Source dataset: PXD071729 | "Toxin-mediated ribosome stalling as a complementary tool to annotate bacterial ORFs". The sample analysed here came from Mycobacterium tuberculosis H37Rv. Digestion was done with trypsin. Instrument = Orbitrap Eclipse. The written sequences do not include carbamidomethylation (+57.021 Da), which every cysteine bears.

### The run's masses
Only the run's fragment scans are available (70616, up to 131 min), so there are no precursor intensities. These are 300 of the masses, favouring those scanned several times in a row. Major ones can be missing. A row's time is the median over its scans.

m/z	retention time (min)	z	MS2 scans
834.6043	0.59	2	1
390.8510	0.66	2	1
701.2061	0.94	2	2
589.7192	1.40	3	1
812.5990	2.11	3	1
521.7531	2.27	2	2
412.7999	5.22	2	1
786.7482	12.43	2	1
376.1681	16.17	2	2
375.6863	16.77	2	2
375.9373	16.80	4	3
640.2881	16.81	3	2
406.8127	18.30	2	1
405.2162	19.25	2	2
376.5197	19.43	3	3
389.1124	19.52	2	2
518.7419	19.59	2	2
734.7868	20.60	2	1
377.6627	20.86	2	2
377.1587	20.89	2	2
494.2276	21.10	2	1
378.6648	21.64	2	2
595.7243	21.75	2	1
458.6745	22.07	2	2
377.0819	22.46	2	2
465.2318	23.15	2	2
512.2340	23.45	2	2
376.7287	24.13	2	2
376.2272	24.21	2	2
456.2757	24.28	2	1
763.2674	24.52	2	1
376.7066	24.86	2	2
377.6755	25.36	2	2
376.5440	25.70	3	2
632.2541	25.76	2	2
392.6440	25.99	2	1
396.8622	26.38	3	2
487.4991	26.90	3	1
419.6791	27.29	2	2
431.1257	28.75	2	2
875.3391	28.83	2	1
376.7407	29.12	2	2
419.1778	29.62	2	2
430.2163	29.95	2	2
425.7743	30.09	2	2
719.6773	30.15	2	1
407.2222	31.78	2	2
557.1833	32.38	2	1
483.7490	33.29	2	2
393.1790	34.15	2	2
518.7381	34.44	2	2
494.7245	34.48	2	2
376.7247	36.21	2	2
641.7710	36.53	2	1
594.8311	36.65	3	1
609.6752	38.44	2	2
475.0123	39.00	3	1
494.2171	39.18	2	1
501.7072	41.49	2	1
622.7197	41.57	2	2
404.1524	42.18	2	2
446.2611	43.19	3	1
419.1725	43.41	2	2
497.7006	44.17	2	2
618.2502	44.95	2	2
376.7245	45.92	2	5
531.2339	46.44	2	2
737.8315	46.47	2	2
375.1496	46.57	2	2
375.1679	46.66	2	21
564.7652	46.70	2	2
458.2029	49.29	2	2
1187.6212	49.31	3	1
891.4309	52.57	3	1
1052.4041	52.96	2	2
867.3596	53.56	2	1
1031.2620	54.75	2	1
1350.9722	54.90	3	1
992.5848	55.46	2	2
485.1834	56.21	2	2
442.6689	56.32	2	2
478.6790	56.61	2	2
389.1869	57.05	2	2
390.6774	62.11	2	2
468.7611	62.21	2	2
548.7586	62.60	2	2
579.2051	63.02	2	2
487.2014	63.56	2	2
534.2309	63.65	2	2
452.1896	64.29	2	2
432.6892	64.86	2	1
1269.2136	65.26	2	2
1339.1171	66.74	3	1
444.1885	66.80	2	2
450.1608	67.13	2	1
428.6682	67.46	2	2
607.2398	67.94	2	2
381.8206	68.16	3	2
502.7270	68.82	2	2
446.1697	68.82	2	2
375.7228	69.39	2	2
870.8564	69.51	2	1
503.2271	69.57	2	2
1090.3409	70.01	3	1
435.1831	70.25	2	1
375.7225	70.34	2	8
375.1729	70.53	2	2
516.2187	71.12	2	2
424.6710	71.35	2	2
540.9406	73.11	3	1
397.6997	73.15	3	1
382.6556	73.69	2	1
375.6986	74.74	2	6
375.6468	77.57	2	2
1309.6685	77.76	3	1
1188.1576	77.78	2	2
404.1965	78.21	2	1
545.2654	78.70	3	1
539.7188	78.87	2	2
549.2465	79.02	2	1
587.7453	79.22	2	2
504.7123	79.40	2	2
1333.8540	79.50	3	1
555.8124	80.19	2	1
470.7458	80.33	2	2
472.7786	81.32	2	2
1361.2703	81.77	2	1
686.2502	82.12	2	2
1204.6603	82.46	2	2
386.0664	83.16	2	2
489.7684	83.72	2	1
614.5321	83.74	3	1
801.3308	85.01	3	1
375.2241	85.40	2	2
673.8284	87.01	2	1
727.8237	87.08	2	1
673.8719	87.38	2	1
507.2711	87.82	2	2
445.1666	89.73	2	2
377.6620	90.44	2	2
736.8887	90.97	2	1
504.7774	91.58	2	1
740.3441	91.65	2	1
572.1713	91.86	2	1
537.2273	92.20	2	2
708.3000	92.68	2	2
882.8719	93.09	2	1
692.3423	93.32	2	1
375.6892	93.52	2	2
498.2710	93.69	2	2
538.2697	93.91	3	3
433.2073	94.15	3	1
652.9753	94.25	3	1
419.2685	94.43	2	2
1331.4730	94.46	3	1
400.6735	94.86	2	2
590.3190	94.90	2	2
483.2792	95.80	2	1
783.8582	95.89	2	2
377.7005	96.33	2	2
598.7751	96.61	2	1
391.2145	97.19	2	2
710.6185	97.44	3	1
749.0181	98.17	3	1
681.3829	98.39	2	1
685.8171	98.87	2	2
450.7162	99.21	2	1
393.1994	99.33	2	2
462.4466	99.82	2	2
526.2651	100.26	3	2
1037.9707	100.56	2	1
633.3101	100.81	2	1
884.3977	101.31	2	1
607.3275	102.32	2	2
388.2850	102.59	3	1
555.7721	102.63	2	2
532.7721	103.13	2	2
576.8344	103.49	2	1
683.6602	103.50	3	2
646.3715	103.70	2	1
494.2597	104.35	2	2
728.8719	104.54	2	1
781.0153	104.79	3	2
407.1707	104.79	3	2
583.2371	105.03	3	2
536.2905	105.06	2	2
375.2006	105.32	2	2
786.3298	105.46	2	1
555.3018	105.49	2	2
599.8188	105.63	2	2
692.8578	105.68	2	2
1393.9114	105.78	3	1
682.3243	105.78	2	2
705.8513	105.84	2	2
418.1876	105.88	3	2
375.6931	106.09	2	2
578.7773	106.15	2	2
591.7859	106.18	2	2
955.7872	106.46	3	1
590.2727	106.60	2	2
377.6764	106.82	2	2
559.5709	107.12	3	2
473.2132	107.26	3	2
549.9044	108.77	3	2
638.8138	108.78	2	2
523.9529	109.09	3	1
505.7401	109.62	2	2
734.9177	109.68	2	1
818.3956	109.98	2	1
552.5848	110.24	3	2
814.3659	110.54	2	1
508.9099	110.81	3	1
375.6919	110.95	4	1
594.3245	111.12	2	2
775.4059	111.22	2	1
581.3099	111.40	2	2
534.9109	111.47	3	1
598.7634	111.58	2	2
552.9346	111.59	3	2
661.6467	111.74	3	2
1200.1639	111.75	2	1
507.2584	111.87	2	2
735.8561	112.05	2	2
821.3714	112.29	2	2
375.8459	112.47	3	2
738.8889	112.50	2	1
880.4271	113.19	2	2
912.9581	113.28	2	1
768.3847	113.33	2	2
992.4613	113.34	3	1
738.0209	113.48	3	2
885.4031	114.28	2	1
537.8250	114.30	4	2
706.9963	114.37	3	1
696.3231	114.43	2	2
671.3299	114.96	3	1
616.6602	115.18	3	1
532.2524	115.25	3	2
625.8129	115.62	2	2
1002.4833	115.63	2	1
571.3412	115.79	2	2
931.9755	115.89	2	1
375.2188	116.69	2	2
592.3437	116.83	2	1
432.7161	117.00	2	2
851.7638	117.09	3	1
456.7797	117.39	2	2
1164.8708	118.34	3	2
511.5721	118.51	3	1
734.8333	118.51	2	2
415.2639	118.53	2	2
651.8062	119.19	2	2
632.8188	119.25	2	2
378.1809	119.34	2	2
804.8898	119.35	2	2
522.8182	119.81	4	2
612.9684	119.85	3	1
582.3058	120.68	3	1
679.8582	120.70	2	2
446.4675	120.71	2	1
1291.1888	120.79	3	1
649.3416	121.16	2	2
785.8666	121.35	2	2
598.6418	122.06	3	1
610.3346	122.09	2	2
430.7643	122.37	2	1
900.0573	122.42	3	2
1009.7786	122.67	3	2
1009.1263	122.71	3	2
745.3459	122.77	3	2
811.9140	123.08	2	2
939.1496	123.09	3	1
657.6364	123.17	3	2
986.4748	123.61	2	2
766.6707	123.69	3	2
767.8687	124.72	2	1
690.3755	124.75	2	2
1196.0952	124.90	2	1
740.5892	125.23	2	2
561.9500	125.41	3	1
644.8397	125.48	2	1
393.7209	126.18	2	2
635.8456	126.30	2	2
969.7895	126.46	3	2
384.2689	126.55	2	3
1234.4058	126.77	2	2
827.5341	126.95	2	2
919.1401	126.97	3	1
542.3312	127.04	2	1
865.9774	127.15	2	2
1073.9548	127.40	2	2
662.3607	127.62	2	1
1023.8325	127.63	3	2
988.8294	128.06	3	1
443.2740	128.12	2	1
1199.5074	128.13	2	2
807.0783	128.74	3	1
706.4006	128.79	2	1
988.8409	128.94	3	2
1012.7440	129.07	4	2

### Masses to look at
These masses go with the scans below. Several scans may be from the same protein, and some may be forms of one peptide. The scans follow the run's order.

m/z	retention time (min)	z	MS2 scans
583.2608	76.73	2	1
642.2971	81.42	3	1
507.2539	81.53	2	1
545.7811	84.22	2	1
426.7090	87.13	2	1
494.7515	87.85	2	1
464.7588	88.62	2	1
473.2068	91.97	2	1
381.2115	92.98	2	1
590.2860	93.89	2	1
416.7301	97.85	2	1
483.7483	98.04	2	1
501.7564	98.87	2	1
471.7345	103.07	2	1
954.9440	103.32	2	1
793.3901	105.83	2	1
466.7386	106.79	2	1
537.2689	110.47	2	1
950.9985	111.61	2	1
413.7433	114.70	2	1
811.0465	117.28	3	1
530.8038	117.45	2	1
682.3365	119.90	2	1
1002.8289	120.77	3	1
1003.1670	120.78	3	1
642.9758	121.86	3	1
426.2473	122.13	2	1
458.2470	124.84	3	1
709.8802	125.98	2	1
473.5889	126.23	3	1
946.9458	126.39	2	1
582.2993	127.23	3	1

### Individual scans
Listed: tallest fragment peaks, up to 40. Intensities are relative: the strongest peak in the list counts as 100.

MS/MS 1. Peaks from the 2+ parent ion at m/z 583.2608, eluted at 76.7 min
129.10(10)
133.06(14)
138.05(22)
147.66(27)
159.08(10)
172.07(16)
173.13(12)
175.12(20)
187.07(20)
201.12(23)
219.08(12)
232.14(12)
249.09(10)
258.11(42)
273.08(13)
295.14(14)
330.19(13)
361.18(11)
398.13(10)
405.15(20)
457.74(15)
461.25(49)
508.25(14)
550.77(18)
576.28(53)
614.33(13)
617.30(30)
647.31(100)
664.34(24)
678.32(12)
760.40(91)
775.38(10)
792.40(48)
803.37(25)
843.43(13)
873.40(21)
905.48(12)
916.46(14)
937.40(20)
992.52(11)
Identified fragments: y1 +R 175.12 | y2 +G 232.14 | y8 937.40 | y8-CH4SO 873.40 | a2 201.12
Possible peptides:
  VEDNM(+15.99)ESIGR [highly likely, 90%]
From: Ribonucleoside-diphosphate reductase subunit alpha (nrdE, P9WH75)
Likely co-fragmented peptide: ADAM(+15.99)LADAQSR (2+, m/z 582.77): b2 187.07 | b3 258.11 | b4 405.15 | y4 461.25 | y5 576.28 | y6 647.31 | y7 760.40

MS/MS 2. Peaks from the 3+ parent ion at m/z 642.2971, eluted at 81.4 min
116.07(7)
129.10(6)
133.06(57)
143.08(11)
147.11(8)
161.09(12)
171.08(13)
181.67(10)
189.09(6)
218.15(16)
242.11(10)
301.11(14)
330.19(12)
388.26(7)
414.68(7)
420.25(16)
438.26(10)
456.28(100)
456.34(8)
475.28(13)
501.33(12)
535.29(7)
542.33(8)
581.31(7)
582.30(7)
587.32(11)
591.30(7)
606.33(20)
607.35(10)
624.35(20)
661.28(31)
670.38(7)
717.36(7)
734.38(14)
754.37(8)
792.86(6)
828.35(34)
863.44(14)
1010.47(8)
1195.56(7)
Identified fragments: y1 +K 147.11 | y2 +A 218.15 | y4 +GI 388.26 | y5 +M(+15.99) 535.29 | y6 +A 606.33 | y7 +Q 734.38 | y8 +E 863.44 | y9 +M(+15.99) 1010.47 | y11 +AN 1195.56 | b2 +ST 189.09 | y1-H2O 129.10 | y6-CH4SO 542.33 | y7-NH3 717.36 | b2-H2O 171.08 | b3-H2O 242.11 | a2 161.09 | int AND 301.11
Possible peptides:
  STANDIQANM(+15.99)EQAM(+15.99)GIAK [almost certain, 99%]
From: ESAT-6-like protein EsxD (esxD, O05453)

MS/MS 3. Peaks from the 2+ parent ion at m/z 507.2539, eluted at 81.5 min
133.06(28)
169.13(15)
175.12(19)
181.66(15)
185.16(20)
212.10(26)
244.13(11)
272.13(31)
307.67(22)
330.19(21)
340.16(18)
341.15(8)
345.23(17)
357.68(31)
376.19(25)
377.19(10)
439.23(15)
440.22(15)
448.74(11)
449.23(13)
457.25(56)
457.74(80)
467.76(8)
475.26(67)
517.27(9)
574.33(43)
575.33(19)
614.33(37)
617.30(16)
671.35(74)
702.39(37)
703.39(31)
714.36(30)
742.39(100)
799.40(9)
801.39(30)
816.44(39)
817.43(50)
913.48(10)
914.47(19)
Identified fragments: y1 +R 175.12 | y3 +AV 345.23 | y5 +GD 517.27 | y6 +P 614.33 | y6(2+) 307.67 | y7 +G 671.35 | y8 +A 742.39 | b3 +DGV 272.13 | a3 244.13 | int GPG 212.10 | int PGDA 341.15
Possible peptides:
  DGVAGPGDAVR [almost certain, 99%]
From: Possible conserved membrane or secreted protein (Rv2969c, O33272)
Likely co-fragmented peptide: VPNQVVSNR (2+, m/z 506.78): y3 376.19 | b4 439.23 | y4 475.26 | y5 574.33 | y6 702.39 | y7 816.44

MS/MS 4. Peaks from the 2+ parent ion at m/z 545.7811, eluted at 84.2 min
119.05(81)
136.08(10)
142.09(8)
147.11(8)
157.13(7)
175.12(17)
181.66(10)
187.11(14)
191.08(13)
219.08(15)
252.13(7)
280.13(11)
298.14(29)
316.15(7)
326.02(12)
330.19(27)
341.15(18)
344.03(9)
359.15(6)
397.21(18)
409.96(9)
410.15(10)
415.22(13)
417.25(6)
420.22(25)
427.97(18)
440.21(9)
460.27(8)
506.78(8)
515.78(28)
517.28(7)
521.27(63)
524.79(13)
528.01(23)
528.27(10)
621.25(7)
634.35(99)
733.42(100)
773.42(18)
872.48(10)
Identified fragments: y1 +K 147.11 | y4 +QAA 417.25 | y8 773.42 | y9 +V 872.48 | b2 +M(+15.99)A 219.08 | b5-CH4SO 440.21 | a2 191.08
Possible peptides:
  M(+15.99)AVDAAVQAAK [highly likely, 90%]
From: Pyrroline-5-carboxylate reductase (proC, P9WHU7)

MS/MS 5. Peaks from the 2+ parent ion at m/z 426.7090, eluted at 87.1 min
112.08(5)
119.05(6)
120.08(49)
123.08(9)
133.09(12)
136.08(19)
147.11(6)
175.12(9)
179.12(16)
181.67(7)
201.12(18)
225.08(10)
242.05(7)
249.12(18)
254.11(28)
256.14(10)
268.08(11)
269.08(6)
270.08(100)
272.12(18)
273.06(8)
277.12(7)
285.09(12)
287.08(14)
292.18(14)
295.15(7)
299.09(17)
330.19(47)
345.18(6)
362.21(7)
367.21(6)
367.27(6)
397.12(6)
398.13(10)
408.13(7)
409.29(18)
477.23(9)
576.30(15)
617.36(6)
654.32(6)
Identified fragments: y1 +K 147.11 | y3 +QS 362.21 | y4 +D 477.23 | y5 +V 576.30 | b2 +FE 277.12 | y3-NH3 345.18 | a2 249.12 | Imm-F 120.08
Possible peptides:
  FEVDQSK [highly likely, 95%]
From: Inosine-5'-monophosphate dehydrogenase (guaB, P9WKI7)

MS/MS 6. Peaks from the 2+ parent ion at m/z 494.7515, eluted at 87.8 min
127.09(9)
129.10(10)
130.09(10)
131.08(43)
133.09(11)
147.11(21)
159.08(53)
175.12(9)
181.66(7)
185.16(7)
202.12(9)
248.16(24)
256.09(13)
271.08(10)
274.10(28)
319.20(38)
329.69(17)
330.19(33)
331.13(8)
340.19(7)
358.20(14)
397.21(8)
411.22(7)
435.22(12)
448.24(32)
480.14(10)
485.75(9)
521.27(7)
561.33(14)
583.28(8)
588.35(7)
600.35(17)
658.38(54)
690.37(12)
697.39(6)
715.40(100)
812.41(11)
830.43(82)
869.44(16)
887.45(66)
Identified fragments: y1 +K 147.11 | y2 +T 248.16 | y3 +A 319.20 | y4 +E 448.24 | y5 +L 561.33 | y6 +P 658.38 | y6(2+) 329.69 | y7 +G 715.40 | y7(2+) 358.20 | y8 +D 830.43 | y9 +G 887.45 | b2 +TG 159.08 | b3 +D 274.10 | b4 +G 331.13 | y1-H2O 129.10 | y1-NH3 130.09 | y7-H2O 697.39 | y8-H2O 812.41 | y9-H2O 869.44 | y9-H2O(2+) 435.22 | b3-H2O 256.09 | a2 131.08 | parent-H2O(2+) 485.75 | int PLE 340.19 | int GPLE 397.21 | int PLEA 411.22
Possible peptides:
  TGDGPLEATK [almost certain, 99%]
From: Conserved protein (Rv1211, O05312)

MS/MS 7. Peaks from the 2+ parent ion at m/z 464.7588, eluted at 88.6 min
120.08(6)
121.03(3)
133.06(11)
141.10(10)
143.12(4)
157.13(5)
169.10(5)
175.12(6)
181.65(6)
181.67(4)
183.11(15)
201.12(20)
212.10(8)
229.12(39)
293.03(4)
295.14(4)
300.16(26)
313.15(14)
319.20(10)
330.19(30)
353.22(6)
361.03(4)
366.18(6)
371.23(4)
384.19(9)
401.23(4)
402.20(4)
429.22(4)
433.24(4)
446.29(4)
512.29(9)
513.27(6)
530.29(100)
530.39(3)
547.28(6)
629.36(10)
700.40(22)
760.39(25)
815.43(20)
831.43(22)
Identified fragments: y3 +TAK 319.20 | y4 +N 433.24 | y5 +P 530.29 | y6 +V 629.36 | y7 +A 700.40 | y8 +D 815.43 | b2 +LD 229.12 | b3 +A 300.16 | y5-H2O 512.29 | y5-NH3 513.27 | a2 201.12 | int PN 212.10 | int PNT-H2O 295.14 | int PNT 313.15 | int PNTA 384.19
Possible peptides:
  LDAVPNTAK [almost certain, 99%]
From: Aconitate hydratase A (acn, O53166)

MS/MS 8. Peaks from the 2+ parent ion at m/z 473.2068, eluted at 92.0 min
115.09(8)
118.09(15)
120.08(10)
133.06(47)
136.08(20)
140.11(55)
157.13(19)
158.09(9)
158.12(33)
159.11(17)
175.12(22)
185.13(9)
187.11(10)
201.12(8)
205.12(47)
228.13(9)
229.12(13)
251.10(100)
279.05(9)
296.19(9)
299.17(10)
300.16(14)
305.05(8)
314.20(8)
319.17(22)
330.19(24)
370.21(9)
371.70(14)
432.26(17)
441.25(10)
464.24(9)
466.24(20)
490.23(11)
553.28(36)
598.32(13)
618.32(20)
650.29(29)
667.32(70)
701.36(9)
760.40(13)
Identified fragments: y1 +R 175.12 | y3 +GS 319.17 | y4 +F 466.24 | y5 +S 553.28 | y6 +N 667.32 | y1-NH3 158.09 | y6-NH3 650.29 | a2 251.10 | Imm-F 120.08 | Imm-Y 136.08
Possible peptides:
  DYNSFGSR [almost certain, 99%]
From: Aconitate hydratase A (acn, O53166)

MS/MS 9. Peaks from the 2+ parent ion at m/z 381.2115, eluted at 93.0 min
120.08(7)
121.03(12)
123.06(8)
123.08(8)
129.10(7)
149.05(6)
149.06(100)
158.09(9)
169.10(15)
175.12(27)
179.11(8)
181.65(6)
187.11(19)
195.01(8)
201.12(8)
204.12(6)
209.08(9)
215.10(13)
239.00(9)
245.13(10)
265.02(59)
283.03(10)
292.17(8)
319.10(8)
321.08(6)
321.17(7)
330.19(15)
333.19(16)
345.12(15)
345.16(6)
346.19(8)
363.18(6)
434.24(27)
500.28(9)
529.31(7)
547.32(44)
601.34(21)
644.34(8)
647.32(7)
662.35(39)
Identified fragments: y1 +R 175.12 | y3 +AS 333.19 | y4 +T 434.24 | y5 +L 547.32 | y6 +D 662.35 | b2 +VD 215.10 | y1-NH3 158.09 | y2-NH3 245.13 | y5-H2O 529.31 | y6-H2O 644.34 | a2 187.11
Possible peptides:
  VDLTASR [almost certain, 99%]
From: Pyrroline-5-carboxylate reductase (proC, P9WHU7)

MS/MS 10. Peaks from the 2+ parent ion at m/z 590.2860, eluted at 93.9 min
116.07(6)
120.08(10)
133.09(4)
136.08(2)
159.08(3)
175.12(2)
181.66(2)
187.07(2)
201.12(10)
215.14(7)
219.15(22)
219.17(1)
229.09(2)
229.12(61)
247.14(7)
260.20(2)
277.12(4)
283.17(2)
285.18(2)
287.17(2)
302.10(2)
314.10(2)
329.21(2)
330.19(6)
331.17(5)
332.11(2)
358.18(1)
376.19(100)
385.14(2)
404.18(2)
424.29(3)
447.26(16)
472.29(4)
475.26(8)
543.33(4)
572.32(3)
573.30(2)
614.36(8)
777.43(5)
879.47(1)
Identified fragments: y1 +R 175.12 | y4 +PIS 472.29 | y5 +A 543.33 | y6 +A 614.36 | y7 +Y 777.43 | b2 +DA 187.07 | b3 +D 302.10 | b4-H2O 385.14 | a2 159.08 | Imm-Y 136.08
Possible peptides:
  DADTYAAPISR [highly likely, 90%]
From: Restriction endonuclease (Rv3190c, O53336)

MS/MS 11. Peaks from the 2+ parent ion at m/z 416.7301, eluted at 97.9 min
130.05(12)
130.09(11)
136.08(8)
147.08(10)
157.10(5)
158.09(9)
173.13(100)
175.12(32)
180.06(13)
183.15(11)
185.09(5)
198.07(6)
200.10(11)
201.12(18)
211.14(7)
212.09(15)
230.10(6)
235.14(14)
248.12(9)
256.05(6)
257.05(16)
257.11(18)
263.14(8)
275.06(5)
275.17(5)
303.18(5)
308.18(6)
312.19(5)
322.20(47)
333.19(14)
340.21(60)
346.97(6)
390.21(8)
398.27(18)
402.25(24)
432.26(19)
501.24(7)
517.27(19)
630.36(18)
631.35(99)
Identified fragments: y1 +R 175.12 | y3 +AG 303.18 | y4 +V 402.25 | y5 +D 517.27 | y6 +I 630.36 | y1-NH3 158.09 | b2-H2O 185.09
Possible peptides:
  TTIDVAGR [almost certain, 99%]
From: Antitoxin VapB40 (vapB40, P9WFC3)

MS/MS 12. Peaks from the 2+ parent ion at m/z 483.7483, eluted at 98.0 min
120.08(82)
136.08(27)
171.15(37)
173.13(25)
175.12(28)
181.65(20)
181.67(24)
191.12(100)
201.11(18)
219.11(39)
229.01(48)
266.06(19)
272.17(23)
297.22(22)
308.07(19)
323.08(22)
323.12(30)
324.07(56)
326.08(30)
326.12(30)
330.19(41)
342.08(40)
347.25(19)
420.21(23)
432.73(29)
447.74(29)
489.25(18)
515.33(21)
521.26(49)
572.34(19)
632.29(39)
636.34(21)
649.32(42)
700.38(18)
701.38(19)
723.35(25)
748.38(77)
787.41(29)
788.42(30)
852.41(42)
Identified fragments: y4 420.21 | y5 +T 521.26 | y6 +Q 649.32 | y7 +V 748.38 | b2 +AF 219.11 | y6-NH3 632.29 | a2 191.12 | Imm-F 120.08
Possible peptides:
  AFVQTSADK [almost certain, 99%]
From: Serine/threonine-protein kinase PknH (pknH, P9WI70)

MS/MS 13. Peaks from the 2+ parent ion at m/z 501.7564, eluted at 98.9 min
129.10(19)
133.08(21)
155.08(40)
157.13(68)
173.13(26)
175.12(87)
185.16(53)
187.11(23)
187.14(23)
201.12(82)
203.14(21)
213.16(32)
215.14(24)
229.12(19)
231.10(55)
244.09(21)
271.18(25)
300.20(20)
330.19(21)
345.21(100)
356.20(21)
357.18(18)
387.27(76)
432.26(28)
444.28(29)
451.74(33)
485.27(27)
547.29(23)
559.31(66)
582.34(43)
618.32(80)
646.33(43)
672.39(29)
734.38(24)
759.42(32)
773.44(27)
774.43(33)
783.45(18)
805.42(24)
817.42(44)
Identified fragments: y1 +R 175.12 | y6 646.33 | y7 +L 759.42 | b2 +NE 244.09 | b3 +L 357.18 | y6-CH4SO 582.34
Possible peptides:
  NELPGM(+15.99)VAR [highly likely, 90%]
From: Restriction endonuclease (Rv3190c, O53336)

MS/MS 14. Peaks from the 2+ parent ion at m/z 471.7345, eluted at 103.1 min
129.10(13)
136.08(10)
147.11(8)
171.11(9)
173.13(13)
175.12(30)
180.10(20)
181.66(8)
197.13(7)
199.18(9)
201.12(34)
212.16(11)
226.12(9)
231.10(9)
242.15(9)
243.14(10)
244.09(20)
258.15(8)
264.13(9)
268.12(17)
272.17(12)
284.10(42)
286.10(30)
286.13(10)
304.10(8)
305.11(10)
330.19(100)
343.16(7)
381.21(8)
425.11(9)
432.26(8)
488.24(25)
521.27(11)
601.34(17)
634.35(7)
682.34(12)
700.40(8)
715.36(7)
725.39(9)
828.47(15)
Identified fragments: y1 +K 147.11 | y3 +FS 381.21 | y6 +TAE 682.34 | y1-H2O 129.10 | b2-CH4SO 197.13
Possible peptides:
  LM(+15.99)TAEFSK [highly likely, 90%]
From: Serine/threonine-protein kinase PknH (pknH, P9WI70)

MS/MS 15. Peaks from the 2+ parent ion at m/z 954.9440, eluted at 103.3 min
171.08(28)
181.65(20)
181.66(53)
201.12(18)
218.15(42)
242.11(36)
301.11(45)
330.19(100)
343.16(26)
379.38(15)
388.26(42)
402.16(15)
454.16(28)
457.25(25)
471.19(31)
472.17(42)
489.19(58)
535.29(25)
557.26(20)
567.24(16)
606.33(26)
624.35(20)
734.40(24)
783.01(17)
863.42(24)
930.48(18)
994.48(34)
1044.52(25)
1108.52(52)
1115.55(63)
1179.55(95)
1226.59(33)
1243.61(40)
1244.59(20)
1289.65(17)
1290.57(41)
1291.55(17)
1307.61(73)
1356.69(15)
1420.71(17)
Against scan 2, the neutral mass is about 16.00 Da lighter. Shared peaks include that scan's y2, y4, y5, y6 and y8. Shifted by that mass: that scan's y9 to 994.48, y11 to 1179.55.
Identified fragments: y2 +AK 218.15 | y4 +GI 388.26 | y5 +M(+15.99) 535.29 | y6 +A 606.33 | y8 +EQ 863.42 | y9 +M 994.48 | y10 +N 1108.52 | y11 +A 1179.55 | y12 +Q 1307.61 | y13 +I 1420.71 | b5 489.19 | y2-NH3 201.12 | y9-CH4SO 930.48 | y10-CH4SO 1044.52 | y11-CH4SO 1115.55 | y12-CH4SO 1243.61 | y12-NH3 1290.57 | y13-CH4SO 1356.69 | b2-H2O 171.08 | b3-H2O 242.11 | b5-H2O 471.19 | b5-NH3 472.17 | int AND 301.11 | int NDI 343.16 | int TAND 402.16
Possible peptides:
  STANDIQANMEQAM(+15.99)GIAK [almost certain, 99%]
From: ESAT-6-like protein EsxD (esxD, O05453)

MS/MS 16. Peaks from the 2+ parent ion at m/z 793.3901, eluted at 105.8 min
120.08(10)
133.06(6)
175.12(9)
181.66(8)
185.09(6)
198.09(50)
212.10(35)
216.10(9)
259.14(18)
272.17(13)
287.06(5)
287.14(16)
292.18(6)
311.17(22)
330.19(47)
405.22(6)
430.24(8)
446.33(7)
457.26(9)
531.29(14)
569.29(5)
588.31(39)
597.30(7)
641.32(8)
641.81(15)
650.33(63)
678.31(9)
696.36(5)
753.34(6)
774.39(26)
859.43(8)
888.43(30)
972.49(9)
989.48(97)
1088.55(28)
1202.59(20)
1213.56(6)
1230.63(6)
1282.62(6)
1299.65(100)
Identified fragments: y1 +R 175.12 | y2 +P 272.17 | y4 +GT 430.24 | y5 +T 531.29 | y6 +G 588.31 | y7 +W 774.39 | y8 +N 888.43 | y9 +T 989.48 | y10 +V 1088.55 | y11 +N 1202.59 | y12 +P 1299.65 | y12(2+) 650.33 | b3 +ASG 216.10 | b4 +A 287.14 | b7 +PNV 597.30 | b13 1213.56 | y12-NH3 1282.62 | y12-H2O(2+) 641.32 | y12-NH3(2+) 641.81 | b3-H2O 198.09 | a4 259.14 | int PN 212.10 | int PNV 311.17
Possible peptides:
  ASGAPNVTNWGTGTPR [almost certain, 99%]
From: GDP-L-fucose synthase (epiA, P71791)

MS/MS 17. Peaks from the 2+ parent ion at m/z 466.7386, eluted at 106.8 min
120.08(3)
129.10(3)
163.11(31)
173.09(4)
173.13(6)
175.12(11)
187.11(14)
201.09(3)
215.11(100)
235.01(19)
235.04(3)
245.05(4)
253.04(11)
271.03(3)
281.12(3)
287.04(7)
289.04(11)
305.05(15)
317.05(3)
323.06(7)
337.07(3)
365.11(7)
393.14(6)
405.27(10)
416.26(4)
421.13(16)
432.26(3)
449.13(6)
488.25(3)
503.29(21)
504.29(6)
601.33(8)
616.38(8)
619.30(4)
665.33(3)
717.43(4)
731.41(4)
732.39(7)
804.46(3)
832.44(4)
Identified fragments: y1 +R 175.12 | y5 619.30 | y6 +L 732.39 | b2 +AE 201.09 | a2 173.09
Possible peptides:
  AELDLTDR [highly likely, 90%]
From: GDP-L-fucose synthase (epiA, P71791)

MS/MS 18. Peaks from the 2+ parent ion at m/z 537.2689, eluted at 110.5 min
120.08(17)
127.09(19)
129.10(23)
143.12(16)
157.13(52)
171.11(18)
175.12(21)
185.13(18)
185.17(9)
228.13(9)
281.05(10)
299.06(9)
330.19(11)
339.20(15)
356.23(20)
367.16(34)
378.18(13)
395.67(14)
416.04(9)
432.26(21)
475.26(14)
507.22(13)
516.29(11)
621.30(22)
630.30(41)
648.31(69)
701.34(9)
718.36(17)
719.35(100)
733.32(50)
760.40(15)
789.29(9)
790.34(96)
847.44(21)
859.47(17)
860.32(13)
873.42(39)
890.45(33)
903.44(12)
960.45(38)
Identified fragments: y3 +CAK 378.18 | y4 +E 507.22 | y6 +PE 733.32 | y6(2+) 367.16 | y7 +G 790.34 | y7(2+) 395.67 | y9 +GL 960.45 | b2 +LG 171.11 | y1-H2O 129.10 | a2 143.12 | int GLG 228.13
Possible peptides:
  LGLGPEECAK [almost certain, 99%]
From: Alpha-methylacyl-CoA racemase (mcr, O06543)

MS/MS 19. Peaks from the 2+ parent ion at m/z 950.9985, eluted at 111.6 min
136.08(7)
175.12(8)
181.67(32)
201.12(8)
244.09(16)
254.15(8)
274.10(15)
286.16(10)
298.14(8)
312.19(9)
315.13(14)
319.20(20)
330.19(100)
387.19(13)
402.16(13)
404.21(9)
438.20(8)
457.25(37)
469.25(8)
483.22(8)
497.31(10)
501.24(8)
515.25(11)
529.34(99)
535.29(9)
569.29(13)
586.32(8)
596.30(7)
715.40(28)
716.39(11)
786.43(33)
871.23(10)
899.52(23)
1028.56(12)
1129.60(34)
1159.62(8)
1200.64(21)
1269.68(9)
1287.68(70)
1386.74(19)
Identified fragments: y3 +TAK 319.20 | y5 +PI 529.34 | y7 +GE 715.40 | y8 +A 786.43 | y9 +L 899.52 | y10 +E 1028.56 | y11 +T 1129.60 | y12 +A 1200.64 | y13 +S 1287.68 | y14 +V 1386.74 | b2 +LS 201.12 | b4 +AD 387.19 | b5 +Q 515.25 | y13-H2O 1269.68 | b3-H2O 254.15 | b6-H2O 596.30 | int DQ 244.09 | int SAD 274.10 | int ADQ 315.13 | int SADQ 402.16
Possible peptides:
  LSADQVSATELAGEPITAK [almost certain, 99%]
From: Probable phosphoglucomutase PgmA (Glucose phosphomutase) (PGM) (pgmA, I6Y2G3)

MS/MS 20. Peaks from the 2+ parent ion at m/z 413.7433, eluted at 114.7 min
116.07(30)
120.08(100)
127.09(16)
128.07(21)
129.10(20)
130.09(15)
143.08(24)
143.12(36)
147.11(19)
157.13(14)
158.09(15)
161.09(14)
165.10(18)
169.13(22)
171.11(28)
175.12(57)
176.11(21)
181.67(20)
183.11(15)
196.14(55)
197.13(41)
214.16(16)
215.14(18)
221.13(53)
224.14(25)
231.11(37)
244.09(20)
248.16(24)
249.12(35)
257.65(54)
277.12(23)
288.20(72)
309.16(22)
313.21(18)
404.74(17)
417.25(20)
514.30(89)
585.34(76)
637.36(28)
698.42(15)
Identified fragments: y1 +R 175.12 | y2 +I 288.20 | y3 +E 417.25 | y4 +P 514.30 | y4(2+) 257.65 | y5 +A 585.34 | y6 +L 698.42 | y1-NH3 158.09 | b2-H2O 224.14 | a2 214.16 | parent-H2O(2+) 404.74
Possible peptides:
  QLAPEIR [almost certain, 99%]
From: Tetratrico peptide repeat group 5 domain-containing protein (Rv1691, O33193)

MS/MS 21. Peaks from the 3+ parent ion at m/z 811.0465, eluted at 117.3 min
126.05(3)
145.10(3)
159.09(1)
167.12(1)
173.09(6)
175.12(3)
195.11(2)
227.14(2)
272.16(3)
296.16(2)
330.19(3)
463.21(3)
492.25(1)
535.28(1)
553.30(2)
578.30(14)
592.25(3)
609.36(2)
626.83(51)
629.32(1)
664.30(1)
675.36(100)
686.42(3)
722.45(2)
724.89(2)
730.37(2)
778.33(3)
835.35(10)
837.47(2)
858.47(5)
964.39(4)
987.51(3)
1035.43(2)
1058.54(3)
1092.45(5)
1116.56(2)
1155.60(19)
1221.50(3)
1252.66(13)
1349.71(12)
Identified fragments: y1 +R 175.12 | y3 +CQ 463.21 | y4 +E 592.25 | y5 +W 778.33 | y6 +G 835.35 | y7 +E 964.39 | y8 +A 1035.43 | y9 +G 1092.45 | y10 +E 1221.50 | b6 553.30 | b6-H2O 535.28 | Imm-W 159.09
Possible peptides:
  GSPPTITVIDTQEGAEGWECQR [highly likely, 90%]
From: Serine/threonine-protein kinase PknH (pknH, P9WI70)
Likely co-fragmented peptide: TAVPPPAEGDEVAVLR (2+, m/z 810.93): b2 173.09 | b3 272.16 | y6 686.42 | y8 858.47 | y9 987.51 | y10 1058.54 | y11 1155.60 | y12 1252.66 | y13 1349.71

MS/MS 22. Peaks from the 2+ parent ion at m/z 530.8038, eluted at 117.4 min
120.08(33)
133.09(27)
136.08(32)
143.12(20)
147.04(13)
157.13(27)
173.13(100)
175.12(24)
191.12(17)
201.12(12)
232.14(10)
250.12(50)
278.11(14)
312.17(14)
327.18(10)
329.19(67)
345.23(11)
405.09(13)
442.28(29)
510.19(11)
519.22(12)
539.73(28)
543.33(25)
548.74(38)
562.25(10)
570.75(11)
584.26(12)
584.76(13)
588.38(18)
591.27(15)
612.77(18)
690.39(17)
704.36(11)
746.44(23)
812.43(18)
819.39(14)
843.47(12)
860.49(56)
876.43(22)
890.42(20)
Identified fragments: y5 588.38 | y7 +SA 746.44 | y8 +N 860.49 | b2 +SI 201.12 | y8-NH3 843.47 | a2 173.13
Possible peptides:
  SINSALQLSK [highly likely, 90%]
From: Ribonucleoside-diphosphate reductase subunit alpha (nrdE, P9WH75)
Likely co-fragmented peptide: AIDAM(+15.99)TPIGR (2+, m/z 530.78): y1 175.12 | y2 232.14 | y3 345.23 | y4 442.28 | y5 543.33 | y8 876.43

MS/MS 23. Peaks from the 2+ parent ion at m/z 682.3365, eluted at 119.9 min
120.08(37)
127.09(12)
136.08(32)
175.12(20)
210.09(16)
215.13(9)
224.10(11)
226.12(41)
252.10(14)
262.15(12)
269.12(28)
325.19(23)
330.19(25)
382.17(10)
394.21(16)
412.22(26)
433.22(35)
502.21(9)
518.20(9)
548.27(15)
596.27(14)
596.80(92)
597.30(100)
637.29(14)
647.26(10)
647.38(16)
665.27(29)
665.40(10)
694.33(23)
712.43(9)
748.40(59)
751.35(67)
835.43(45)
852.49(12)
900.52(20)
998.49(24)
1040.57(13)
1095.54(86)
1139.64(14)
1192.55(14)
Identified fragments: y1 +R 175.12 | y2 +S 262.15 | y6 748.40 | y7 +S 835.43 | y8 +Y 998.49 | y9 +P 1095.54 | y9(2+) 548.27 | y10(2+) +P 596.80 | b3 +NGP 269.12 | b3-NH3 252.10 | Imm-F 120.08 | Imm-Y 136.08 | y10(2+) iso1 597.30
Possible peptides:
  NGPPYSPEFISR [almost certain, 99%]
From: Alpha/beta hydrolase (Rv0272c, P95229)

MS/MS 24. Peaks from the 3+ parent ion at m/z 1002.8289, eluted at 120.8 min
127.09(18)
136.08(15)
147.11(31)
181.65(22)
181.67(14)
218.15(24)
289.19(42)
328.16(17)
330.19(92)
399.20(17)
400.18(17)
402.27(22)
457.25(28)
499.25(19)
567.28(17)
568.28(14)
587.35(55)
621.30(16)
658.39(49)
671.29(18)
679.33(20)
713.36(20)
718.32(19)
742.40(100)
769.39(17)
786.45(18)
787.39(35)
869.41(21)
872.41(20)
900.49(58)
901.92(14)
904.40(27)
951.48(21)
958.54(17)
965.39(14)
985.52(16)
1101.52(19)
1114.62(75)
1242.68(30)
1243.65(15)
Identified fragments: y1 +K 147.11 | y2 +A 218.15 | y3 +A 289.19 | y4 +I 402.27 | y6 +GQ 587.35 | y7 +A 658.39 | y8 +Q 786.45 | y9 +N 900.49 | y11 +IT 1114.62 | y12 +Q 1242.68 | b8 787.39 | b10 +VV 985.52 | b7-NH3 671.29 | b9-NH3 869.41 | int NNV 328.16 | int DVNA 400.18 | Imm-Y 136.08
Possible peptides:
  AMSVANNVVVDVNACGYQITNQAGQIAAK [highly likely, 90%]
From: Serine/threonine-protein kinase PknH (pknH, P9WI70)

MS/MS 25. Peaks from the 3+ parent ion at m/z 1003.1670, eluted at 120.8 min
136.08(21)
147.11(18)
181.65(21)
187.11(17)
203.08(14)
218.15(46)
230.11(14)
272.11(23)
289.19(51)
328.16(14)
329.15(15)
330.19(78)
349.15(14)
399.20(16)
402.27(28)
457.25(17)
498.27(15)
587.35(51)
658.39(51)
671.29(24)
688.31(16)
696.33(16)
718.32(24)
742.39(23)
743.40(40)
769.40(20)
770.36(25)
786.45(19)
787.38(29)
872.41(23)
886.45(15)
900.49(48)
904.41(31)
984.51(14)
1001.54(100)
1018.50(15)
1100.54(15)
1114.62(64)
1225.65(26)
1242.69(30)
Identified fragments: y1 +K 147.11 | y2 +A 218.15 | y3 +A 289.19 | y4 +I 402.27 | y6 +GQ 587.35 | y7 +A 658.39 | y8 +Q 786.45 | y9 +N 900.49 | y10 +T 1001.54 | y11 +I 1114.62 | y12 +Q 1242.69 | b2 +AM 203.08 | b7 688.31 | b8 +V 787.38 | b9 +V 886.45 | b11 +VD 1100.54 | y10-NH3 984.51 | y12-NH3 1225.65 | b3-H2O 272.11 | b7-NH3 671.29 | b8-NH3 770.36 | int SV 187.11 | int NNV 328.16 | int DVN 329.15 | int GYQ 349.15 | int VANN 399.20 | Imm-Y 136.08
Possible peptides:
  AMSVANNVVVDVNACGYQITNQAGQIAAK isolated at M+1 [almost certain, 98%]
From: Serine/threonine-protein kinase PknH (pknH, P9WI70)

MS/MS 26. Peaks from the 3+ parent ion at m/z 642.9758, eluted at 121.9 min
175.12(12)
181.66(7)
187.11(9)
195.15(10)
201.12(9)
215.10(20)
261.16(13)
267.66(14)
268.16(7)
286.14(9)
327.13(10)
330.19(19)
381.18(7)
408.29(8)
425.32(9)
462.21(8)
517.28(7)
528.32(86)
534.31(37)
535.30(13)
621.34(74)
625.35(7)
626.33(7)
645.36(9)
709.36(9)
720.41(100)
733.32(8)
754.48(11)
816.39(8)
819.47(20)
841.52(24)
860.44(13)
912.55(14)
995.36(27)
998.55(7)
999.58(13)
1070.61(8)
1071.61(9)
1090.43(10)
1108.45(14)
Identified fragments: y1 +R 175.12 | y4 +PYV 534.31 | y4(2+) 267.66 | y5 +S 621.34 | y6 +V 720.41 | y7 +V 819.47 | b5 462.21 | b10 995.36 | b11 +L 1108.45 | y4-NH3 517.28 | b11-H2O 1090.43 | int VS 187.11
Possible peptides:
  GM(+15.99)SGLEDSSDLVVSPYVR [highly likely, 90%]
From: Inosine-5'-monophosphate dehydrogenase (guaB, P9WKI7)
Likely co-fragmented peptide: VDASASLIPAVNK (2+, m/z 642.86): b2 215.10 | y2 261.16 | b3 286.14 | y5 528.32 | y7 754.48 | y8 841.52 | y9 912.55 | y10 999.58

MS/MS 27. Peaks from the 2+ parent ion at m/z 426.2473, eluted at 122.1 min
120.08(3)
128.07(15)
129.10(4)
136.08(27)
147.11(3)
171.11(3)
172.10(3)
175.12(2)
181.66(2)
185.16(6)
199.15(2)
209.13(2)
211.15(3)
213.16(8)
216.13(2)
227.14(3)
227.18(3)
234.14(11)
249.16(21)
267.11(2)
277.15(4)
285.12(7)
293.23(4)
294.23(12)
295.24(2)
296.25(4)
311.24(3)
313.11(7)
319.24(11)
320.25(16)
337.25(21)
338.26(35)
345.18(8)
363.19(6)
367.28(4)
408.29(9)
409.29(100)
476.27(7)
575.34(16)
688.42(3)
Identified fragments: y1 +K 147.11 | y2 +S 234.14 | y3 +E 363.19 | y4 +L 476.27 | y5 +V 575.34 | y6 +I 688.42 | b2 +YI 277.15 | y1-H2O 129.10 | y2-H2O 216.13 | y3-H2O 345.18 | a2 249.16 | Imm-Y 136.08
Possible peptides:
  YIVLESK [almost certain, 99%]
From: Uncharacterized protein (Rv0108c, O53630)

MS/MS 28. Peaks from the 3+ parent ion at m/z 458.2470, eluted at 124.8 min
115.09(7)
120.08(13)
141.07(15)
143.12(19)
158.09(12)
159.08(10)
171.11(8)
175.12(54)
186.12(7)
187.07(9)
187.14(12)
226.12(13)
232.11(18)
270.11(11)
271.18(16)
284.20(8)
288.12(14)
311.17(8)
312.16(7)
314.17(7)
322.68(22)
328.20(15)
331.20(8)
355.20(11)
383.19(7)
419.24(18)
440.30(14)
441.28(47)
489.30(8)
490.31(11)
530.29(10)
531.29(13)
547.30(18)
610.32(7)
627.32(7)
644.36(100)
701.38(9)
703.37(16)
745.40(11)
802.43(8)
Identified fragments: y1 +R 175.12 | y3 +ML 419.24 | y4 +Q 547.30 | y5 +P 644.36 | y5(2+) 322.68 | y6 +T 745.40 | b2 +AD 187.07 | b3 +T 288.12 | y1-NH3 158.09 | y2-NH3 271.18 | y5-NH3 627.32 | y5-NH3(2+) 314.17 | b3-H2O 270.11 | b4-H2O 383.19 | b6-H2O 610.32 | a2 159.08 | int PQ 226.12
Possible peptides:
  ADTIQVTPQMLR [almost certain, 99%]
From: ESAT-6-like protein EsxD (esxD, O05453)

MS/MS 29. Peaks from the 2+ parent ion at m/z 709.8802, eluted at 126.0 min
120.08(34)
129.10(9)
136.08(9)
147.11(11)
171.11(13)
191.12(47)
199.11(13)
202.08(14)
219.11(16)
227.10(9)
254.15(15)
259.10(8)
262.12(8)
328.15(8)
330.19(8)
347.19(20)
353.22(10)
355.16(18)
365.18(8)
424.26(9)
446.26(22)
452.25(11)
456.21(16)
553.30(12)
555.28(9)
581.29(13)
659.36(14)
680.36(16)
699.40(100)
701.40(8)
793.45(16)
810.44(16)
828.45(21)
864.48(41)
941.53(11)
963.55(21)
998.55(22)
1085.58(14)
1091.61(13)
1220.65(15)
Identified fragments: y1 +K 147.11 | y4 +AYA 452.25 | y5 +E 581.29 | y6 +V 680.36 | y7 +L 793.45 | y8 +A 864.48 | y9 +V 963.55 | y10 +Q 1091.61 | y11 +E 1220.65 | y12(2+) +P 659.36 | b2 +TP 199.11 | b3 +E 328.15 | b4 +Q 456.21 | b5 +V 555.28 | y1-H2O 129.10 | a2 171.11 | int PEQ 355.16 | Imm-Y 136.08
Possible peptides:
  TPEQVALVEAYAK [almost certain, 99%]
From: Aconitate hydratase A (acn, O53166)

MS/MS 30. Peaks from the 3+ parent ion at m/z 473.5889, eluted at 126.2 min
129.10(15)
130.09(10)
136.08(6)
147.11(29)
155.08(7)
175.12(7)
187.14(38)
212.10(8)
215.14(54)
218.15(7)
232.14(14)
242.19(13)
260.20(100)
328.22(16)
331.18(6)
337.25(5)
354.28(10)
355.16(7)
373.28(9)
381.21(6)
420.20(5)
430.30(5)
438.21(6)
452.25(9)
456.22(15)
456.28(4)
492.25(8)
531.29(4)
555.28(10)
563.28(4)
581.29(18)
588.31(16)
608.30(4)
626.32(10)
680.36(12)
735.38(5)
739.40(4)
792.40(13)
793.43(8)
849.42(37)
Same neutral mass as scan 29, at another charge and at about the same time. The peaks in common include scan 29's b5, y1, y4, y5 and y6.
Identified fragments: y1 +K 147.11 | y2 +A 218.15 | y3 +Y 381.21 | y4 +A 452.25 | y5 +E 581.29 | y6 +V 680.36 | b5 555.28 | b6 +A 626.32 | b7 +L 739.40 | y1-H2O 129.10 | y1-NH3 130.09 | y5-H2O 563.28 | b6-H2O 608.30 | int PEQ 355.16 | Imm-Y 136.08
Possible peptides:
  TPEQVALVEAYAK [almost certain, 99%]
From: Aconitate hydratase A (acn, O53166)

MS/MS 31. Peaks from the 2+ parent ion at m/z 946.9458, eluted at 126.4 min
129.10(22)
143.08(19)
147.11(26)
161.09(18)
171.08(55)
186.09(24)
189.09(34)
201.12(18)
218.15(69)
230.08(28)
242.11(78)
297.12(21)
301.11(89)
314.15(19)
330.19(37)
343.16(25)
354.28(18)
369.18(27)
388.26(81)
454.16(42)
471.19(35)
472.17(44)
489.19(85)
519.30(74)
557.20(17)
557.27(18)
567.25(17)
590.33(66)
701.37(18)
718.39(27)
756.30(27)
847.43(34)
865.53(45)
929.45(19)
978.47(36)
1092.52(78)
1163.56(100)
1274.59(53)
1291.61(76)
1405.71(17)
Against scan 15, the neutral mass is about 16.00 Da lighter. The peaks in common include that scan's b5, y2 and y4. Moved by the same mass: scan 15's y5 to 519.30, y6 to 590.33, y8 to 847.43, y9 to 978.47, y10 to 1092.52.
Identified fragments: y1 +K 147.11 | y2 +A 218.15 | y4 +GI 388.26 | y5 +M 519.30 | y6 +A 590.33 | y7 +Q 718.39 | y8 +E 847.43 | y9 +M 978.47 | y10 +N 1092.52 | y11 +A 1163.56 | y12 +Q 1291.61 | b2 +ST 189.09 | b5 +AND 489.19 | y1-H2O 129.10 | y2-NH3 201.12 | y7-NH3 701.37 | y12-NH3 1274.59 | b2-H2O 171.08 | b3-H2O 242.11 | b5-H2O 471.19 | b5-NH3 472.17 | a2 161.09 | int AN 186.09 | int ND 230.08 | int AND 301.11 | int QAN 314.15 | int NDI 343.16
Possible peptides:
  STANDIQANMEQAMGIAK [almost certain, 99%]
From: ESAT-6-like protein EsxD (esxD, O05453)

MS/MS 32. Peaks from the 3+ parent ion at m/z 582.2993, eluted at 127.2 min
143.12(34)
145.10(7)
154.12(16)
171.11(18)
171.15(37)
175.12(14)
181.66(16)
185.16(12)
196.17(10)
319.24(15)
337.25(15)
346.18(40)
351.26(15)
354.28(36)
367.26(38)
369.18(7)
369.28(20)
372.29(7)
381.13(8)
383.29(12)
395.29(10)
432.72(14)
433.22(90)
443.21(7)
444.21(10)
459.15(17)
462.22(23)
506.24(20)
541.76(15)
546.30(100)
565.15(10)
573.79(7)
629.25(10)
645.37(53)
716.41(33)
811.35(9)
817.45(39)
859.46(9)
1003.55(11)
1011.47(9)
Identified fragments: y1 +R 175.12 | y3 +GN 346.18 | y4 +S 433.22 | y5 +L 546.30 | y6 +V 645.37 | y7 +A 716.41 | y8 +T 817.45 | y10 +SV 1003.55 | b2 +AV 171.11 | b6 629.25 | b8-H2O 811.35 | b10-H2O 1011.47 | a2 143.12 | int NDND 459.15
Possible peptides:
  AVNDNDLSVTAVLSGNR [almost certain, 99%]
From: Aconitate hydratase A (acn, O53166)

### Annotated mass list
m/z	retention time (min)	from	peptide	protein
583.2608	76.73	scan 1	VEDNM(+15.99)ESIGR	nrdE
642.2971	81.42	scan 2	STANDIQANM(+15.99)EQAM(+15.99)GIAK	esxD
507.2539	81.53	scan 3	DGVAGPGDAVR	Possible conserved membrane or secreted protein (O33272)
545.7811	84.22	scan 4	M(+15.99)AVDAAVQAAK	proC
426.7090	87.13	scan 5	FEVDQSK	guaB
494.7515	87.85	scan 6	TGDGPLEATK	Conserved protein (O05312)
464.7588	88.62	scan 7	LDAVPNTAK	acn
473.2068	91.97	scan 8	DYNSFGSR	acn
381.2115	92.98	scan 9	VDLTASR	proC
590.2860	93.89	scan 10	DADTYAAPISR	Restriction endonuclease (O53336)
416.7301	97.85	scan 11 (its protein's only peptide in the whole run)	TTIDVAGR	vapB40 (rests on one peptide)
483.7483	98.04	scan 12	AFVQTSADK	pknH
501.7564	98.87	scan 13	NELPGM(+15.99)VAR	Restriction endonuclease (O53336)
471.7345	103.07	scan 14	LM(+15.99)TAEFSK	pknH
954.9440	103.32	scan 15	STANDIQANMEQAM(+15.99)GIAK	esxD
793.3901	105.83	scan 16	ASGAPNVTNWGTGTPR	epiA
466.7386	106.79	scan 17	AELDLTDR	epiA
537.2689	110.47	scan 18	LGLGPEECAK	mcr
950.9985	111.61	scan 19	LSADQVSATELAGEPITAK	pgmA
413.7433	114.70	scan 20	QLAPEIR	Tetratrico peptide repeat group 5 domain-containing protein (O33193)
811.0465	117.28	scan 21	GSPPTITVIDTQEGAEGWECQR	pknH
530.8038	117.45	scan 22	SINSALQLSK	nrdE
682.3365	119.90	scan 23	NGPPYSPEFISR	Alpha/beta hydrolase (P95229)
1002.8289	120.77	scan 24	AMSVANNVVVDVNACGYQITNQAGQIAAK	pknH
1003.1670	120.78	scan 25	AMSVANNVVVDVNACGYQITNQAGQIAAK isolated at M+1	pknH
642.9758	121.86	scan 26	GM(+15.99)SGLEDSSDLVVSPYVR	guaB
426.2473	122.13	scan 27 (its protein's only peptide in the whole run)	YIVLESK	Uncharacterized protein (O53630) (rests on one peptide)
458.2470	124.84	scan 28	ADTIQVTPQMLR	esxD
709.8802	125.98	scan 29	TPEQVALVEAYAK	acn
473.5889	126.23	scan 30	TPEQVALVEAYAK	acn
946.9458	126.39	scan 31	STANDIQANMEQAMGIAK	esxD
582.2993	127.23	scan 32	AVNDNDLSVTAVLSGNR	acn

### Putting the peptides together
- Scans 1 and 22: 2 peptides of Ribonucleoside-diphosphate reductase subunit alpha (nrdE, P9WH75). These scans cover residues 194-213 of its 725 residues.
- Scans 2, 15, 28 and 31: 2 peptides of ESAT-6-like protein EsxD (esxD, O05453). These scans cover residues 2-31 of its 107 residues.
- Scans 4 and 9: 2 peptides of Pyrroline-5-carboxylate reductase (proC, P9WHU7). These scans cover residues 242-248 and 274-284 of its 295 residues.
- Scans 5 and 26: 2 peptides of Inosine-5'-monophosphate dehydrogenase (guaB, P9WKI7). These scans cover residues 4-21 and 177-183 of its 529 residues.
- Scans 7, 8, 29, 30 and 32: 4 peptides of Aconitate hydratase A (acn, O53166). These scans cover residues 27-35, 327-339, 562-578 and 747-754 of its 943 residues.
- Scans 10 and 13: 2 peptides of Restriction endonuclease (Rv3190c, O53336). These scans cover residues 176-184 and 208-218 of its 421 residues.
- Scans 12, 14, 21, 24 and 25: 4 peptides of Serine/threonine-protein kinase PknH (pknH, P9WI70). These scans cover residues 46-53, 533-541 and 568-618 of its 626 residues.
- Scans 16 and 17: 2 peptides of GDP-L-fucose synthase (epiA, P71791). These scans cover residues 47-54 and 203-218 of its 322 residues.